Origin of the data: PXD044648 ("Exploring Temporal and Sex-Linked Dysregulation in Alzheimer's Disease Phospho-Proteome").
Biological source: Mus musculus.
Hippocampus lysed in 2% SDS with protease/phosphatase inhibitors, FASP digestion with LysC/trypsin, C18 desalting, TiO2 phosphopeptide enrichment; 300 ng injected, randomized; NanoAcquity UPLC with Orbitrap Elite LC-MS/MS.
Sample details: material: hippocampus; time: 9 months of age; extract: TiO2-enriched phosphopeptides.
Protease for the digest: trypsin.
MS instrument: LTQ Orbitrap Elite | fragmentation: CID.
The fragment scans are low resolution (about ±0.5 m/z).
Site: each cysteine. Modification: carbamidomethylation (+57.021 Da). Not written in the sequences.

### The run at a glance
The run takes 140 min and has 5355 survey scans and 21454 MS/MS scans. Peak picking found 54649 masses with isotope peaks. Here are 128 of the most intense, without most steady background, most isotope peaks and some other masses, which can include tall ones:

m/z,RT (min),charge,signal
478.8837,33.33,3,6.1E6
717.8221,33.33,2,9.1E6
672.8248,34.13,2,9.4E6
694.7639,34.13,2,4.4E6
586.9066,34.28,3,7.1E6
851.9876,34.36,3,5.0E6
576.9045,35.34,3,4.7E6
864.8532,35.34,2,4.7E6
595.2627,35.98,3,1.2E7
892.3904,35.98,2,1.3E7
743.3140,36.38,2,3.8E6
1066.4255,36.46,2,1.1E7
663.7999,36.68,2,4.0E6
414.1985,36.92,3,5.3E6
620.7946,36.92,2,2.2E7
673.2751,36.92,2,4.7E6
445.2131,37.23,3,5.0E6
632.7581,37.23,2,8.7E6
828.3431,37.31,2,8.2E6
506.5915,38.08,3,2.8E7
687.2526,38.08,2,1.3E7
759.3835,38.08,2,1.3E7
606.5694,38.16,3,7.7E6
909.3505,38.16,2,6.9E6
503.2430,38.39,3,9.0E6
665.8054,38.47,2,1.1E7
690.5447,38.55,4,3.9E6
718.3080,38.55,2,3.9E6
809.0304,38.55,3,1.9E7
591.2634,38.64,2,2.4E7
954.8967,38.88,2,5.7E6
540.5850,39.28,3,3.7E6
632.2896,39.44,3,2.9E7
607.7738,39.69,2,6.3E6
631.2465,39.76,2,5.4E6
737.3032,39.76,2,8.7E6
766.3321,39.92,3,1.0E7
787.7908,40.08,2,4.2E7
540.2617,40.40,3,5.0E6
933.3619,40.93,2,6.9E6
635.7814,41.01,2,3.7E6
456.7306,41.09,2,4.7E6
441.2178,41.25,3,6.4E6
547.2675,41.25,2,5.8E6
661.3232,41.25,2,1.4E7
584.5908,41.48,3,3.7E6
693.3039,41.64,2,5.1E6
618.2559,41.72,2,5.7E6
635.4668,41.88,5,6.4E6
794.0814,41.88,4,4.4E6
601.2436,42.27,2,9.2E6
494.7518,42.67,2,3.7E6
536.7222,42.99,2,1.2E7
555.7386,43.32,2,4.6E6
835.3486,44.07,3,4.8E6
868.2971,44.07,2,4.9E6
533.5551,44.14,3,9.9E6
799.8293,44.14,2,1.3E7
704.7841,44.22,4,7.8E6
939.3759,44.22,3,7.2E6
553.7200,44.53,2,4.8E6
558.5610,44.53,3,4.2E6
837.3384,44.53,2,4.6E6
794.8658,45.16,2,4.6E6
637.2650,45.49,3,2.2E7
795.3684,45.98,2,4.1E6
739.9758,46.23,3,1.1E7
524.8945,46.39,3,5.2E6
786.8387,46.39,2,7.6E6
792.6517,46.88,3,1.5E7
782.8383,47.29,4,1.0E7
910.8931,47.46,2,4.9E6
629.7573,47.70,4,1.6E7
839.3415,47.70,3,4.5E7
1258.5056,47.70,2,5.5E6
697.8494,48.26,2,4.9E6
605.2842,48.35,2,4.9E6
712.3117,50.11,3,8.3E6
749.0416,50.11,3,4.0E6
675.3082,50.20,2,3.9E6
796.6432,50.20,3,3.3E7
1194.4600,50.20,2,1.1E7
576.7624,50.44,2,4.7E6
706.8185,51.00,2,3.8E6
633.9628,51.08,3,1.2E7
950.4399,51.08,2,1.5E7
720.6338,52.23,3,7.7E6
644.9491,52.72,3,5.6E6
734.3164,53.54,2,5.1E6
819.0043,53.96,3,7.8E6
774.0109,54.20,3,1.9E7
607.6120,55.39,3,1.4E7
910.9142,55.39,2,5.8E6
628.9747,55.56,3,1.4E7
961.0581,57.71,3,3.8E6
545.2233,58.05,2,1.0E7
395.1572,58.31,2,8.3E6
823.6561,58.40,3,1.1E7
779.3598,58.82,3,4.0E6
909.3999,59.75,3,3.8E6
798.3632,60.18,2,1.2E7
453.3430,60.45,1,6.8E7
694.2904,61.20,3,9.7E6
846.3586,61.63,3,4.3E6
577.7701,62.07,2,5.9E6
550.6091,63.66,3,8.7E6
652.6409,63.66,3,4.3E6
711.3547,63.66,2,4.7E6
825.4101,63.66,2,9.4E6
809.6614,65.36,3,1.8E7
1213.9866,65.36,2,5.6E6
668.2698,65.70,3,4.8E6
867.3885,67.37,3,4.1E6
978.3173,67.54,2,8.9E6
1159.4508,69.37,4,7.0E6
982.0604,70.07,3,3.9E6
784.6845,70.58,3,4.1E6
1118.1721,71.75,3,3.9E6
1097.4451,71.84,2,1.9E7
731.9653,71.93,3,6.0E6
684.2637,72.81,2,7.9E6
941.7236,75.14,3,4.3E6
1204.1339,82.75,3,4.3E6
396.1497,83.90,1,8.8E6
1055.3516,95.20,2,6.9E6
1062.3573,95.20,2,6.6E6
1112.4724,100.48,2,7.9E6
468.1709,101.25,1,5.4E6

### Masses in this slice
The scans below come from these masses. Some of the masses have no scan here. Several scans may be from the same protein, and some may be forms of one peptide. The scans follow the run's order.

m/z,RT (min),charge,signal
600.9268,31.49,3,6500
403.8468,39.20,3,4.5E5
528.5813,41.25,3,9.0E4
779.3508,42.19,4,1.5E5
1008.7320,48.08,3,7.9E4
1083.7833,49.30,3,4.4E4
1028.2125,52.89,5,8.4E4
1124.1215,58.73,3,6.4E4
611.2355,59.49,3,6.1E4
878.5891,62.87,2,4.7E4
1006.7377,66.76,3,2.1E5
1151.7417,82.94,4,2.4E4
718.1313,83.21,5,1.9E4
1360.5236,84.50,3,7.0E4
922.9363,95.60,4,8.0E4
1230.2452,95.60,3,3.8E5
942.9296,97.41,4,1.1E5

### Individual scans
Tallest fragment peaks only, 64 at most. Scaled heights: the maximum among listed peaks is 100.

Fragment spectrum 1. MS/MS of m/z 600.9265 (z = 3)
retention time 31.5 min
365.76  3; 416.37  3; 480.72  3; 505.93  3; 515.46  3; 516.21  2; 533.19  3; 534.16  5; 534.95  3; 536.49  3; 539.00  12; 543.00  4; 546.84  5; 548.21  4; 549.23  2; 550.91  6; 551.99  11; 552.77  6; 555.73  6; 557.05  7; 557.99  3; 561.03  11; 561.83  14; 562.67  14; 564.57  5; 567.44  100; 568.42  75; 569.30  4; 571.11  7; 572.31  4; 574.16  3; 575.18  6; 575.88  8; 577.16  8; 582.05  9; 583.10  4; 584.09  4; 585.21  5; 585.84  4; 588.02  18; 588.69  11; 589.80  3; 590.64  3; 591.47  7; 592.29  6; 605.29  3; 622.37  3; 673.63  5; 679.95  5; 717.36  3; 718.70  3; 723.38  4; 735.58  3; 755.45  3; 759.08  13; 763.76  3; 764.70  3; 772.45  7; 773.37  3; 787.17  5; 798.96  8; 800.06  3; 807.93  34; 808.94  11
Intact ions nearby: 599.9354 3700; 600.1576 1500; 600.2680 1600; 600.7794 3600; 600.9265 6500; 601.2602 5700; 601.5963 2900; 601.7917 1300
Interpretation: SVAGKDDNADT(+79.97)DQEKK
ID confidence: high
Ions assigned: 539.00 = y14+++, 759.08 = y14-H3PO4++, 807.93 = y14++

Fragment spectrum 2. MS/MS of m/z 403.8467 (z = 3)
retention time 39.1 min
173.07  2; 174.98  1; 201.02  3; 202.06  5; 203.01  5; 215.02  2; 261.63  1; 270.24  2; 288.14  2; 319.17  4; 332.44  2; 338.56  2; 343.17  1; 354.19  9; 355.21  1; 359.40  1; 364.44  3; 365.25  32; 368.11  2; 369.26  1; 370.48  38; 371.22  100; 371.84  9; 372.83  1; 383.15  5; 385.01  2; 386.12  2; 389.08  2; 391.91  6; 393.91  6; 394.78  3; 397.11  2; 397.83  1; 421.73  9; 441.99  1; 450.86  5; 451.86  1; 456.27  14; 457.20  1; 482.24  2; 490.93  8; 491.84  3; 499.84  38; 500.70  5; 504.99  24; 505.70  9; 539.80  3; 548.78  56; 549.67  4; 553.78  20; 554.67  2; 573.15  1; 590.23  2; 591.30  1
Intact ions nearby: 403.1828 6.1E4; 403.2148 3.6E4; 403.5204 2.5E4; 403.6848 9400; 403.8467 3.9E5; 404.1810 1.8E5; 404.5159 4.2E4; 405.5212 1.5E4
Interpretation: LSS(+79.97)LRASTS(+79.97)K
ID confidence: low
Other contenders: LSS(+79.97)LRAS(+79.97)TSK - very low; LSS(+79.97)LRAST(+79.97)SK - very low
Too few site-determining ions to place the modification firmly.
Ions assigned (first sequence): 201.02 = b2, 319.17 = b5++, 365.25 = y6++, 371.22 = precursor-H3PO4+++, 383.15 = b4-H3PO4, 397.11 = y3-H2O, 421.73 = y7++, 456.27 = y8-H3PO4++, 499.84 = y9-H3PO4++, 504.99 = y8++, 548.78 = y9++

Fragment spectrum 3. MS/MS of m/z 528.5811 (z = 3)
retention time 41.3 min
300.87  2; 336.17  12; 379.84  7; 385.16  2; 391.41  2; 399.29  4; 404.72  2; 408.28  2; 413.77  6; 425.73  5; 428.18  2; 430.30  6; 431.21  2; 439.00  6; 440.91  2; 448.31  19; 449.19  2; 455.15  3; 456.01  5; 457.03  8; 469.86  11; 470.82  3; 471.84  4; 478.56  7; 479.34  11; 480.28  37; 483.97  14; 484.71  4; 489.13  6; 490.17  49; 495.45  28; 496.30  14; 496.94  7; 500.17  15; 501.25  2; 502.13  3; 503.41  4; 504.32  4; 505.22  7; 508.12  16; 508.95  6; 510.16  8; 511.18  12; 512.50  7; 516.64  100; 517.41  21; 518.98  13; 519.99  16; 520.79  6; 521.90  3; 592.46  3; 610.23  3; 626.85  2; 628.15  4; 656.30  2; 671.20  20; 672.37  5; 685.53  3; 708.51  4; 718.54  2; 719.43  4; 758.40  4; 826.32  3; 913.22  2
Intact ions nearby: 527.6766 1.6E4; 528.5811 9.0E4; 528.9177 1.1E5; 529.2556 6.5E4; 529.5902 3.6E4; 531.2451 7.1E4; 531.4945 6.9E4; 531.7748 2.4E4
Interpretation: KSSTGS(+79.97)PTSPINAEK
ID confidence: very low
Other contenders: KS(+79.97)STGSPTSPINAEK - very low; KSST(+79.97)GSPTSPINAEK - very low; KSS(+79.97)TGSPTSPINAEK - very low
Too few site-determining ions to place the modification firmly.
Ions assigned (first sequence): 336.17 = y6++, 408.28 = b9-H3PO4++, 448.31 = b9-H2O++, 469.86 = y9-H2O++, 628.15 = b6, 671.20 = y6, 672.37 = y6 M+1, 758.40 = y7, 826.32 = b8, 913.22 = b9

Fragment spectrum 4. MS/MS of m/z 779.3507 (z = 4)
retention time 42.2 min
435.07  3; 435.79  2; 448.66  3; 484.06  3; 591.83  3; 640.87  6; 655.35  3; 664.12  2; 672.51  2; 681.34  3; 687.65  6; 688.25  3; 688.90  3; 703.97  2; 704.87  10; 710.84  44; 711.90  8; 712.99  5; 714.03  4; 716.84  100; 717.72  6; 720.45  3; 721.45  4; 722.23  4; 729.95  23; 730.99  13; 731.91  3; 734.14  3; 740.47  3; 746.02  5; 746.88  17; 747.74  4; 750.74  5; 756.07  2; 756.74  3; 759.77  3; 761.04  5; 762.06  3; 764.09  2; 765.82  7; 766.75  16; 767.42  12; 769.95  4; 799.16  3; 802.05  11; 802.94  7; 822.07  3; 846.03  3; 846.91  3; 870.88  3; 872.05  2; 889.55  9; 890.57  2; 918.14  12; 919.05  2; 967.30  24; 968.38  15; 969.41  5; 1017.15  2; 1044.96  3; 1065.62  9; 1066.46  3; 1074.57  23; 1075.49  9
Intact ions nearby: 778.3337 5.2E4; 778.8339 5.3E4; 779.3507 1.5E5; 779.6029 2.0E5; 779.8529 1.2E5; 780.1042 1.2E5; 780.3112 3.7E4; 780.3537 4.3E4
Interpretation: KLSSSES(+79.97)PAPDTGSSAASGEADTSRPGTQQK
ID confidence: low
Other contenders: KLS(+79.97)SSESPAPDTGSSAASGEADTSRPGTQQK - very low; KLSS(+79.97)SESPAPDTGSSAASGEADTSRPGTQQK - very low; KLSSS(+79.97)ESPAPDTGSSAASGEADTSRPGTQQK - very low
Too few site-determining ions to place the modification firmly.
Ions assigned (first sequence): 591.83 = b12-H3PO4++, 710.84 = y22-H2O+++, 716.84 = y22+++, 766.75 = y15++ or y24-H2O+++, 822.07 = b18-H3PO4++, 889.55 = y18++, 918.14 = y19++, 967.30 = b9, 1065.62 = y22-H2O++, 1074.57 = y22++

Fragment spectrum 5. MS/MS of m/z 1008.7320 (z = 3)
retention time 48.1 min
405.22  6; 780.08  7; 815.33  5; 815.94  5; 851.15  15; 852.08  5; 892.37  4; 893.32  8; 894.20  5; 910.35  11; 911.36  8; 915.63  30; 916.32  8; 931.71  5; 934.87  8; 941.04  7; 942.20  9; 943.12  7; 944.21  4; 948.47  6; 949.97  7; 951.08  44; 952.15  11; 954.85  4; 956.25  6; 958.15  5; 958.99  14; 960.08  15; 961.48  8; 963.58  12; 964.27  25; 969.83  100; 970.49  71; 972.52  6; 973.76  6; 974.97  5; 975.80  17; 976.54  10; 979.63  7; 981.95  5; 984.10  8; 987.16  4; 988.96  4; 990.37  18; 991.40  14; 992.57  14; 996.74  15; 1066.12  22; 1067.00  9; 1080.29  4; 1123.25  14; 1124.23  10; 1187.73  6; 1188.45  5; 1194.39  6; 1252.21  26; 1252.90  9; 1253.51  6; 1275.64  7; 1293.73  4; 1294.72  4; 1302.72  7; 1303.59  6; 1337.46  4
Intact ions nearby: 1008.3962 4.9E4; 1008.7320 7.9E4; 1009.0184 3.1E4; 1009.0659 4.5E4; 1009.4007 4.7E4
Interpretation: SEEKPETVEEEDRAAEATEDQETSM(+15.99)S(+79.97) with an M+1 precursor
ID confidence: low
Other contenders: SEEKPETVEEEDRAAEATEDQETS(+79.97)M(+15.99)S with an M+1 precursor - very low; SEEKPETVEEEDRAAEATEDQET(+79.97)SM(+15.99)S with an M+1 precursor - very low
Too few site-determining ions to place the modification firmly.
Ions assigned (first sequence): 780.08 = b13++, 815.33 = b14++, 851.15 = b15++, 893.32 = y7, 894.20 = y7 M+1, 915.63 = b16++, 942.20 = b17-H2O++, 951.08 = b17++, 975.80 = precursor-H3PO4+++, 1066.12 = b19++, 1123.25 = y9, 1124.23 = y9 M+1, 1187.73 = b21++, 1194.39 = y10, 1252.21 = b22++, 1275.64 = y22++, 1302.72 = b23++

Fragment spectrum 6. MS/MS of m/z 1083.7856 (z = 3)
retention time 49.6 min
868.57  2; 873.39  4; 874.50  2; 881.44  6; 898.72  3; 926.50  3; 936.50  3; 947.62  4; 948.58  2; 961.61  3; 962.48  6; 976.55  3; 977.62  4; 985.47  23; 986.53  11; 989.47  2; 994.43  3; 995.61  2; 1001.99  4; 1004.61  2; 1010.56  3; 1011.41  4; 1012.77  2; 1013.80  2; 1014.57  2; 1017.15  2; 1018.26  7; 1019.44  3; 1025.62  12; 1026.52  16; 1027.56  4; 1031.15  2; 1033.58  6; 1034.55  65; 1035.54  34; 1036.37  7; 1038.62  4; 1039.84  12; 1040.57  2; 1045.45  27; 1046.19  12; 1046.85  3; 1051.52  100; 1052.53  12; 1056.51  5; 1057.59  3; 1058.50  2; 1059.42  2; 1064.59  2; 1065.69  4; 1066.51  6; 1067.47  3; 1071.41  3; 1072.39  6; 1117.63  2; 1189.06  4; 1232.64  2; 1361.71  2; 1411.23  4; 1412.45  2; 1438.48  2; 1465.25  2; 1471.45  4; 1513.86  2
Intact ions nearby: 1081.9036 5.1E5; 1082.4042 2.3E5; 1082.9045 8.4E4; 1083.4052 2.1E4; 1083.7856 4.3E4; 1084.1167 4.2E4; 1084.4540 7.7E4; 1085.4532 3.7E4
Interpretation: HSSDVLKEESEDDQNHS(+79.97)DEDNTEVSPVK
ID confidence: medium
Other contenders: HSSDVLKEES(+79.97)EDDQNHSDEDNTEVSPVK - very low; HS(+79.97)SDVLKEESEDDQNHSDEDNTEVSPVK - very low; HSS(+79.97)DVLKEESEDDQNHSDEDNTEVSPVK - very low
Too few site-determining ions to place the modification firmly.
Ions assigned (first sequence): 873.39 = y8, 874.50 = y8 M+1, 1025.62 = b9, 1051.52 = precursor-H3PO4+++, 1361.71 = b24-H3PO4++, 1471.45 = b13

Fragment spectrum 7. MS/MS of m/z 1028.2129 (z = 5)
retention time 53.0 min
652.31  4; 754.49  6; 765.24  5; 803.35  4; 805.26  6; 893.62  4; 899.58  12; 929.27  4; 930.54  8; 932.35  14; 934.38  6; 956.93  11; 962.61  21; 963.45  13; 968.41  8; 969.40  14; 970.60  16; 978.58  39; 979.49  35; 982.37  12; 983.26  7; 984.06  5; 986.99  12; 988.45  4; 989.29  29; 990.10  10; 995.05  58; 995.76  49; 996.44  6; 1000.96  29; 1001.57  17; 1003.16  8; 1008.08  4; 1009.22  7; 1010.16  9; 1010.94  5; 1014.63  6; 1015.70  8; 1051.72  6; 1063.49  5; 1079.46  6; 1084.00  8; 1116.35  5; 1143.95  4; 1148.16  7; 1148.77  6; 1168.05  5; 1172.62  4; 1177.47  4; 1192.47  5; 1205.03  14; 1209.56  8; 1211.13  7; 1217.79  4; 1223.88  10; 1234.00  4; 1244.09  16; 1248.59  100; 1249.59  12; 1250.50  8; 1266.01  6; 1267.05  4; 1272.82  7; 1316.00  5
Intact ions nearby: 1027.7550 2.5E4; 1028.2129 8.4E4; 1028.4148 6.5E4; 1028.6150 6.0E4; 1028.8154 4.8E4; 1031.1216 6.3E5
Interpretation: no confident match

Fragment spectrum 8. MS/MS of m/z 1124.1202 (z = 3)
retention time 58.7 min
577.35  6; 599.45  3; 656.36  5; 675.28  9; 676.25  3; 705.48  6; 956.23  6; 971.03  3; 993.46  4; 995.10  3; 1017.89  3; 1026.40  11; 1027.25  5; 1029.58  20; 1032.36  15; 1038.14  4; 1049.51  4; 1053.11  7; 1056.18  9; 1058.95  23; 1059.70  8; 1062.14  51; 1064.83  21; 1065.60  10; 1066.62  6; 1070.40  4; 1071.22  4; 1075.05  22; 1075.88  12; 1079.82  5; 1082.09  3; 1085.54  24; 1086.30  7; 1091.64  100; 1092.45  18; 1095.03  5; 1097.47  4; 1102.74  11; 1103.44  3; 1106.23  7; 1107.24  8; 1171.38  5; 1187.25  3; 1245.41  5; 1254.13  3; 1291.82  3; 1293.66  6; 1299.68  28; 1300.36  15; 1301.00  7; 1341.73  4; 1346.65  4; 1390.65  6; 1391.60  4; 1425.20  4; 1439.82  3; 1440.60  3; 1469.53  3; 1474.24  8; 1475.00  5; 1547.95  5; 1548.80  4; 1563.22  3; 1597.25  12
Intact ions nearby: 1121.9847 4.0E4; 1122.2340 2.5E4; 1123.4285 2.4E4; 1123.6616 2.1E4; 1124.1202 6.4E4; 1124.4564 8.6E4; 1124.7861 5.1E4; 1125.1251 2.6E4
Interpretation: KKS(+79.97)PAT(+79.97)PQAKPDGAAGM(+15.99)AAEEEEDEYSGGLC
ID confidence: fairly high
Ions assigned: 675.28 = b6-H3PO4, 676.25 = b6-H3PO4 M+1, 993.46 = b20-H3PO4++, 1029.58 = y9, 1032.36 = b30-H3PO4+++, 1064.83 = b30+++, 1091.64 = precursor-H3PO4+++, 1107.24 = b21++, 1293.66 = b24++, 1299.68 = y25++, 1425.20 = y28-H3PO4++, 1469.53 = y13-H2O, 1547.95 = b30-H3PO4++

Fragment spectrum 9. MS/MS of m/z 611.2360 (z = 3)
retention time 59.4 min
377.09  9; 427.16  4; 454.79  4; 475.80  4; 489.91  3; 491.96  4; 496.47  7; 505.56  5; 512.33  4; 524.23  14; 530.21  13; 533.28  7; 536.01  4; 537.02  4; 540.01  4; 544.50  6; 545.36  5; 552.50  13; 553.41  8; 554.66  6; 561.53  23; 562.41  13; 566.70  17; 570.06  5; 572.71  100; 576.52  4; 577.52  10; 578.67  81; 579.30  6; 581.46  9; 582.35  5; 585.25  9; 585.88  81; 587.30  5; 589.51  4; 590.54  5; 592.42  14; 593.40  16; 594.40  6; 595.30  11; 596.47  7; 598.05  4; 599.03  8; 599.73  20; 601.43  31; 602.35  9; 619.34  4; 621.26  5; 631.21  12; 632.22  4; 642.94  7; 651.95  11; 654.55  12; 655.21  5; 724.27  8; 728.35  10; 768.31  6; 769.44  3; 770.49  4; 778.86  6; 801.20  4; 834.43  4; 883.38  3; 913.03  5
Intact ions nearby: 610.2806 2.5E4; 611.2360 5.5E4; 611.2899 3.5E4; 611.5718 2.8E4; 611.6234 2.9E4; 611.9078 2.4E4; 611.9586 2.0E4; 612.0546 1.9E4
Interpretation: VVS(+79.97)S(+79.97)TSEEEEAFTEK
ID confidence: low
Other contenders: VVS(+79.97)ST(+79.97)SEEEEAFTEK - very low; VVS(+79.97)STS(+79.97)EEEEAFTEK - very low; VVSS(+79.97)T(+79.97)SEEEEAFTEK - very low
Too few site-determining ions to place the modification firmly.
Ions assigned (first sequence): 377.09 = y3, 524.23 = y4, 578.67 = precursor-H3PO4+++, 595.30 = y5, 599.73 = y10++, 654.55 = b11++, 724.27 = y6, 728.35 = b12++

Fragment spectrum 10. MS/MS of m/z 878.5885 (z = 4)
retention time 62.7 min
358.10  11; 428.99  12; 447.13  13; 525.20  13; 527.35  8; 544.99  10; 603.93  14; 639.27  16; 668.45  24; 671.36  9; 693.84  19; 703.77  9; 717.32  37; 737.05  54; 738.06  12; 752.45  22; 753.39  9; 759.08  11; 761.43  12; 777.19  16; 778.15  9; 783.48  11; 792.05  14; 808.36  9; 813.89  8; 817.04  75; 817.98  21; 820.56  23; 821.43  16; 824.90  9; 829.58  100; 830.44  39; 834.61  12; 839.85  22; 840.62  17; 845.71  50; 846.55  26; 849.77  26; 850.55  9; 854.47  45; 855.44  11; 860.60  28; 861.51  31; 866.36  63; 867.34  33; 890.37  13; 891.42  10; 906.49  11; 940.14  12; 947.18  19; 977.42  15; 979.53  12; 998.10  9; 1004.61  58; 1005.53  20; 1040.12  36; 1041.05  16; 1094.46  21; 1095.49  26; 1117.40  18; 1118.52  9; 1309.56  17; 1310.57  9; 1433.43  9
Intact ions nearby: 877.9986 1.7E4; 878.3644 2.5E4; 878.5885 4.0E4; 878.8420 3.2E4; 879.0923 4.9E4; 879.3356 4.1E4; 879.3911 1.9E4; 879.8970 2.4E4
Interpretation: VPTEEEDGS(+79.97)S(+79.97)LEADMECPNQRPTESSDVDK
ID confidence: very low
Other contenders: VPT(+79.97)EEEDGSS(+79.97)LEADMECPNQRPTESSDVDK - very low; VPT(+79.97)EEEDGS(+79.97)SLEADMECPNQRPTESSDVDK - very low
Too few site-determining ions to place the modification firmly.
Ions assigned (first sequence): 693.84 = y18+++, 717.32 = b12++, 737.05 = y13++ or y19+++, 761.43 = y7-H2O or b14-H3PO4++, 817.04 = y14++, 854.47 = precursor-H3PO4++++, 947.18 = y16++, 977.42 = y9, 1004.61 = y17++, 1040.12 = y18++, 1433.43 = b12

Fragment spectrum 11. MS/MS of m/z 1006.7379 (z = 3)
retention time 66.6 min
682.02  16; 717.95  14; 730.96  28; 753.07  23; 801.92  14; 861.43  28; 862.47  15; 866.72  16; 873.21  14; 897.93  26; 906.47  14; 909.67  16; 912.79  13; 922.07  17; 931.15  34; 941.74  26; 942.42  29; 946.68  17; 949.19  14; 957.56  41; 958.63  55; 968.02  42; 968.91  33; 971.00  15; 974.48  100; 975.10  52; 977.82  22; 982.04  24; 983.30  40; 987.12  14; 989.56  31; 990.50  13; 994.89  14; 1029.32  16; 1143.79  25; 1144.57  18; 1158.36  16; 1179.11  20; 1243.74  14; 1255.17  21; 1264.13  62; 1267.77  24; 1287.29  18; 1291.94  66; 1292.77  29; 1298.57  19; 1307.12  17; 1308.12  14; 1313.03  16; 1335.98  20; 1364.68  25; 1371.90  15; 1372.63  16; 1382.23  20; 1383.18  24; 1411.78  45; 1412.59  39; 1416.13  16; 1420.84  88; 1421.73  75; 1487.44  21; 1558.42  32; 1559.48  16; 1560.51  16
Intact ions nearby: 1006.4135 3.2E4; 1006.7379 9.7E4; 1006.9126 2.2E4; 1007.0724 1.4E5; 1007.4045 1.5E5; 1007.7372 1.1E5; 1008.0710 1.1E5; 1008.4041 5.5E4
Interpretation: S(+79.97)PATPQAKPDGAAGMAAEEEEDEYSGGLC
ID confidence: medium
Other contenders: SPAT(+79.97)PQAKPDGAAGMAAEEEEDEYSGGLC - very low
Too few site-determining ions to place the modification firmly.
Ions assigned (first sequence): 682.02 = b15-H3PO4++, 730.96 = b15++, 753.07 = b17-H3PO4++, 801.92 = b17++, 861.43 = b8, 862.47 = b8 M+1, 866.72 = b18++, 922.07 = b19-H2O++, 931.15 = b19++, 946.68 = b20-H3PO4++, 958.63 = b9, 974.48 = precursor-H3PO4+++, 1029.32 = y9, 1143.79 = y22++, 1158.36 = y10, 1179.11 = y23++, 1291.94 = y25++, 1307.12 = b25++, 1335.98 = b26++, 1371.90 = b28-H3PO4++, 1411.78 = b28-H2O++, 1420.84 = b28++, 1487.44 = y13, 1558.42 = y14, 1559.48 = y14 M+1

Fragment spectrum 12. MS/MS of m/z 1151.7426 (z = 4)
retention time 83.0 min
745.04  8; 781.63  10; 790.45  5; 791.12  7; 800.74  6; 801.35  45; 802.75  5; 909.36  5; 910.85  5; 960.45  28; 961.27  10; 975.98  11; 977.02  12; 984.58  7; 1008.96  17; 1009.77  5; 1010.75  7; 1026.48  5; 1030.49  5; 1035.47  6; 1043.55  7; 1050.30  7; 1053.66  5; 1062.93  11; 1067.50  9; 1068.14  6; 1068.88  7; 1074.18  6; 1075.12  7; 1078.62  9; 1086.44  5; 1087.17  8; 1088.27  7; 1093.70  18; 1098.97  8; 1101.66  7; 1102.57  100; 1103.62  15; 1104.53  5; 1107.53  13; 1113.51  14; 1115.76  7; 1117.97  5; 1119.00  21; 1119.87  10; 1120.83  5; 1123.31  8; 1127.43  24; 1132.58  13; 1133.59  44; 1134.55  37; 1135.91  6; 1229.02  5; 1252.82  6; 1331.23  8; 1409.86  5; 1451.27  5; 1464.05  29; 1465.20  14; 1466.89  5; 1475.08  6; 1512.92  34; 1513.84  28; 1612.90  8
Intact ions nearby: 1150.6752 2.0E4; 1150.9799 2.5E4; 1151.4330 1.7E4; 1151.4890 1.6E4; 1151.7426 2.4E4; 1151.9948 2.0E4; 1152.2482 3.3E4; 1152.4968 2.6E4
Interpretation: no peptide assigned

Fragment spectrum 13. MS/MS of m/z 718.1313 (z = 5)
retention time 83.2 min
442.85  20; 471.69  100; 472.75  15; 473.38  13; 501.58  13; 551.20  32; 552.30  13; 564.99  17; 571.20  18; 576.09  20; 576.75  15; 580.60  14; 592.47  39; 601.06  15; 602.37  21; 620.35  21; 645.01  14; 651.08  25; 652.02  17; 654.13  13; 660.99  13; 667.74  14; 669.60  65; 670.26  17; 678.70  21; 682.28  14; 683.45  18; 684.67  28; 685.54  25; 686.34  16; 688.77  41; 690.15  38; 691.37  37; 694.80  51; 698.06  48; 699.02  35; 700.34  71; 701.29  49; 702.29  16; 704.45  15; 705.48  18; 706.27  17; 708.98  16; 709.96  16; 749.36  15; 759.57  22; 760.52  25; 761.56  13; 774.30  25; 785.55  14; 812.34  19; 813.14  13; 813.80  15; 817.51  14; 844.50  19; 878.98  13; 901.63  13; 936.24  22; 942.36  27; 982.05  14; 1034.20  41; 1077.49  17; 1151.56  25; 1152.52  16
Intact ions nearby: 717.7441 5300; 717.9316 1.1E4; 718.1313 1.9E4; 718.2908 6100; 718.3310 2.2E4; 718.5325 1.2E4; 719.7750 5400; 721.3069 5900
Interpretation: GPSPLVTMTPAVPAVTPVDEESS(+79.97)DGEPDQEAVQR with an M+1 precursor
ID confidence: low
Other contenders: GPSPLVTMTPAVPAVTPVDEES(+79.97)SDGEPDQEAVQR with an M+1 precursor - very low; GPSPLVTMTPAVPAVT(+79.97)PVDEESSDGEPDQEAVQR with an M+1 precursor - very low
Too few site-determining ions to place the modification firmly.
Ions assigned (first sequence): 471.69 = y8++, 473.38 = y4, 551.20 = b6, 552.30 = b6 M+1, 602.37 = y5, 698.06 = precursor-H3PO4^5, 700.34 = y13-H3PO4++, 942.36 = y8, 1034.20 = y18++, 1151.56 = b12, 1152.52 = b12 M+1

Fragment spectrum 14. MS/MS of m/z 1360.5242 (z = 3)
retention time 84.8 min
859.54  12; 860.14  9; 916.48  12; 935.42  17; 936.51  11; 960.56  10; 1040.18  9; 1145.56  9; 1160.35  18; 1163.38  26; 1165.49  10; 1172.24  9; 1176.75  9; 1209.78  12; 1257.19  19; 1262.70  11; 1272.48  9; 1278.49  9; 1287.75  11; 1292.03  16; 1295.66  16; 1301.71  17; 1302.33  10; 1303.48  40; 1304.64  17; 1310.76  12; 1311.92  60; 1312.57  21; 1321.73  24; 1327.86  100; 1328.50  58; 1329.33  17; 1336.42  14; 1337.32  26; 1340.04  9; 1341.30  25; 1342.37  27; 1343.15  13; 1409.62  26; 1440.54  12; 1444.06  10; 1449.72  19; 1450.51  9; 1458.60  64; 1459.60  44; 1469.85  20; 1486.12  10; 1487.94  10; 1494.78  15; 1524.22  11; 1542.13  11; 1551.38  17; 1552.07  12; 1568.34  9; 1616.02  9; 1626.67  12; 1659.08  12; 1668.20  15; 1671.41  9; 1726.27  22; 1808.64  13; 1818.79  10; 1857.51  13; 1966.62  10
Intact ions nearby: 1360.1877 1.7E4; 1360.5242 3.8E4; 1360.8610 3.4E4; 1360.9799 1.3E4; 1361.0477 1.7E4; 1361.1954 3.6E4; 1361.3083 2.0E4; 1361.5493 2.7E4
Interpretation: DAEEALDSFGGAPLDNS(+79.97)ADDADADGPGDSGDGEDELEMTK with an M+1 precursor
ID confidence: very low
Other contenders: DAEEALDSFGGAPLDNSADDADADGPGDSGDGEDELEMT(+79.97)K with an M+1 precursor - very low; DAEEALDSFGGAPLDNSADDADADGPGDS(+79.97)GDGEDELEMTK with an M+1 precursor - very low
Too few site-determining ions to place the modification firmly.
Ions assigned (first sequence): 1145.56 = b12-H2O, 1163.38 = b12, 1278.49 = b27-H3PO4++, 1327.86 = precursor-H3PO4+++, 1458.60 = y28++, 1551.38 = y31++, 1668.20 = y33++, 1966.62 = b39++

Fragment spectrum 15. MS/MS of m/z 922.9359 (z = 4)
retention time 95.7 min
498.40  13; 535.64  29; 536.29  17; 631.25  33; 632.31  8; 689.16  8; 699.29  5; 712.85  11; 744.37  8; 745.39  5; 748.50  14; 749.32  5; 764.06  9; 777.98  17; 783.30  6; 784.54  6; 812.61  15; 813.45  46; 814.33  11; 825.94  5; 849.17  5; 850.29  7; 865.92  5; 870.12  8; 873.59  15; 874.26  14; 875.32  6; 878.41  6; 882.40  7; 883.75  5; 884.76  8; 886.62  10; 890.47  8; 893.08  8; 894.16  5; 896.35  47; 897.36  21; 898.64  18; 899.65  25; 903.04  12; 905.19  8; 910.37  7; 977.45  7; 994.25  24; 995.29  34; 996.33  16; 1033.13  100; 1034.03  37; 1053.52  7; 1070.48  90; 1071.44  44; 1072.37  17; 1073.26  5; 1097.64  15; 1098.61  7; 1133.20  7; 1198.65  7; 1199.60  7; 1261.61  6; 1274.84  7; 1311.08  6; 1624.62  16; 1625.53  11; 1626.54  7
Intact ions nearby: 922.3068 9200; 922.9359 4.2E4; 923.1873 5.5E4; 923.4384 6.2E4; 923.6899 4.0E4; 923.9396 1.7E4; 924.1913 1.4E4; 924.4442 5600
Interpretation: EGS(+79.97)LGDELLPLGYAEPEPQEGASAGAPSPTLELASR
ID confidence: fairly high
Other contenders: EGSLGDELLPLGY(+79.97)AEPEPQEGASAGAPSPTLELASR - very low
Too few site-determining ions to place the modification firmly.
Ions assigned (first sequence): 535.64 = y10++, 631.25 = b12++, 712.85 = b13++, 748.50 = b14++, 783.30 = b8-H3PO4, 886.62 = y8, 896.35 = b9-H3PO4, 897.36 = b9-H3PO4 M+1, 898.64 = precursor-H3PO4++++, 994.25 = b9, 1033.13 = y21++, 1053.52 = y10-NH3, 1070.48 = y10, 1071.44 = y10 M+1, 1097.64 = y22++, 1133.20 = y23++, 1198.65 = y12, 1261.61 = b12, 1624.62 = b15, 1625.53 = b15 M+1

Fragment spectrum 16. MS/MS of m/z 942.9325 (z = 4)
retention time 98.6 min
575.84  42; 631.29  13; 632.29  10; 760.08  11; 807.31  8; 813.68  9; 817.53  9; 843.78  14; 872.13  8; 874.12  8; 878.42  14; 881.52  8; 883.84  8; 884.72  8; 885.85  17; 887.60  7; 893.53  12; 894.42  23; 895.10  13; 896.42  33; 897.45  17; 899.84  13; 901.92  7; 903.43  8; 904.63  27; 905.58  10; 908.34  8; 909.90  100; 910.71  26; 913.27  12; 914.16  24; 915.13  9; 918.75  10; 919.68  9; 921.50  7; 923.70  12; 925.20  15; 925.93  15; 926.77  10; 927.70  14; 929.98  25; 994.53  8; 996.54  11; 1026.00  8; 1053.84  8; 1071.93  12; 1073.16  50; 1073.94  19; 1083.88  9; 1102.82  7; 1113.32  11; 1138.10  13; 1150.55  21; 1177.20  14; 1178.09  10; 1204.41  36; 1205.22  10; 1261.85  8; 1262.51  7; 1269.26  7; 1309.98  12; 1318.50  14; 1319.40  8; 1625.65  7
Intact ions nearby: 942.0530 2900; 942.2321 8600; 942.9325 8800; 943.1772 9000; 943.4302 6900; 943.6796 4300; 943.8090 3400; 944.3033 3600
Interpretation: EGS(+79.97)LGDELLPLGYAEPEPQEGASAGAPSPTLELAS(+79.97)R
ID confidence: low
Other contenders: EGS(+79.97)LGDELLPLGYAEPEPQEGASAGAPS(+79.97)PTLELASR - very low
Too few site-determining ions to place the modification firmly.
Ions assigned (first sequence): 575.84 = y10++, 881.52 = b8, 896.42 = b9-H3PO4, 897.45 = b9-H3PO4 M+1, 918.75 = precursor-H3PO4++++, 925.93 = b18-H3PO4++ or b17++, 994.53 = b9, 1073.16 = y21++, 1102.82 = b20++, 1150.55 = y10, 1204.41 = b11, 1205.22 = b11 M+1, 1309.98 = b26++ or b27-H3PO4++

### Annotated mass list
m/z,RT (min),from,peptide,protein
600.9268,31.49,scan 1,SVAGKDDNADT(+79.97)DQEKK,Kif21a
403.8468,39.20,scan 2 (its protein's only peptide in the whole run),LSS(+79.97)LRASTS(+79.97)K (site uncertain),Rps6 (rests on one peptide)
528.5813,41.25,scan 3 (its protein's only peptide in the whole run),KSSTGS(+79.97)PTSPINAEK (site uncertain),Mylk (rests on one peptide)
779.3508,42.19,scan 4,KLSSSES(+79.97)PAPDTGSSAASGEADTSRPGTQQK (site uncertain),Kif21a
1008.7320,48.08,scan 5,SEEKPETVEEEDRAAEATEDQETSM(+15.99)S(+79.97) with an M+1 precursor (site uncertain),Atcay
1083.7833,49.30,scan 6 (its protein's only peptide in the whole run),HSSDVLKEESEDDQNHS(+79.97)DEDNTEVSPVK (site uncertain),Rasgrf1 (rests on one peptide)
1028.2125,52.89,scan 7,unknown,-
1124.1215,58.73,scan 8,KKS(+79.97)PAT(+79.97)PQAKPDGAAGM(+15.99)AAEEEEDEYSGGLC,Napg
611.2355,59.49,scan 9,VVS(+79.97)S(+79.97)TSEEEEAFTEK (site uncertain),Oxr1
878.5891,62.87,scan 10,VPTEEEDGS(+79.97)S(+79.97)LEADMECPNQRPTESSDVDK (only a guess),"Hsph1, if the peptide is right"
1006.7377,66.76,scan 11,S(+79.97)PATPQAKPDGAAGMAAEEEEDEYSGGLC (site uncertain),Napg
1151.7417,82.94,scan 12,unknown,-
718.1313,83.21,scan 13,GPSPLVTMTPAVPAVTPVDEESS(+79.97)DGEPDQEAVQR with an M+1 precursor (site uncertain),Sik3
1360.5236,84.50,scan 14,DAEEALDSFGGAPLDNS(+79.97)ADDADADGPGDSGDGEDELEMTK with an M+1 precursor (only a guess),"Kcnc1, if the peptide is right"
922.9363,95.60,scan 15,EGS(+79.97)LGDELLPLGYAEPEPQEGASAGAPSPTLELASR (site uncertain),Kctd12
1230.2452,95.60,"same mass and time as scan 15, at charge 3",EGS(+79.97)LGDELLPLGYAEPEPQEGASAGAPSPTLELASR (site uncertain),Kctd12
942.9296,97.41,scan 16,EGS(+79.97)LGDELLPLGYAEPEPQEGASAGAPSPTLELAS(+79.97)R (only a guess),"Kctd12, if the peptide is right"

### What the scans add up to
- Scans 1 and 4: 2 peptides of Kinesin-like protein KIF21A (Kif21a, Q9QXL2). These scans cover residues 571-586 and 853-883 of its 1672 residues.
- Scans 8 and 11: 2 peptides of Gamma-soluble NSF attachment protein (Napg, Q9CWZ7). These scans cover residues 282-312 of its 312 residues.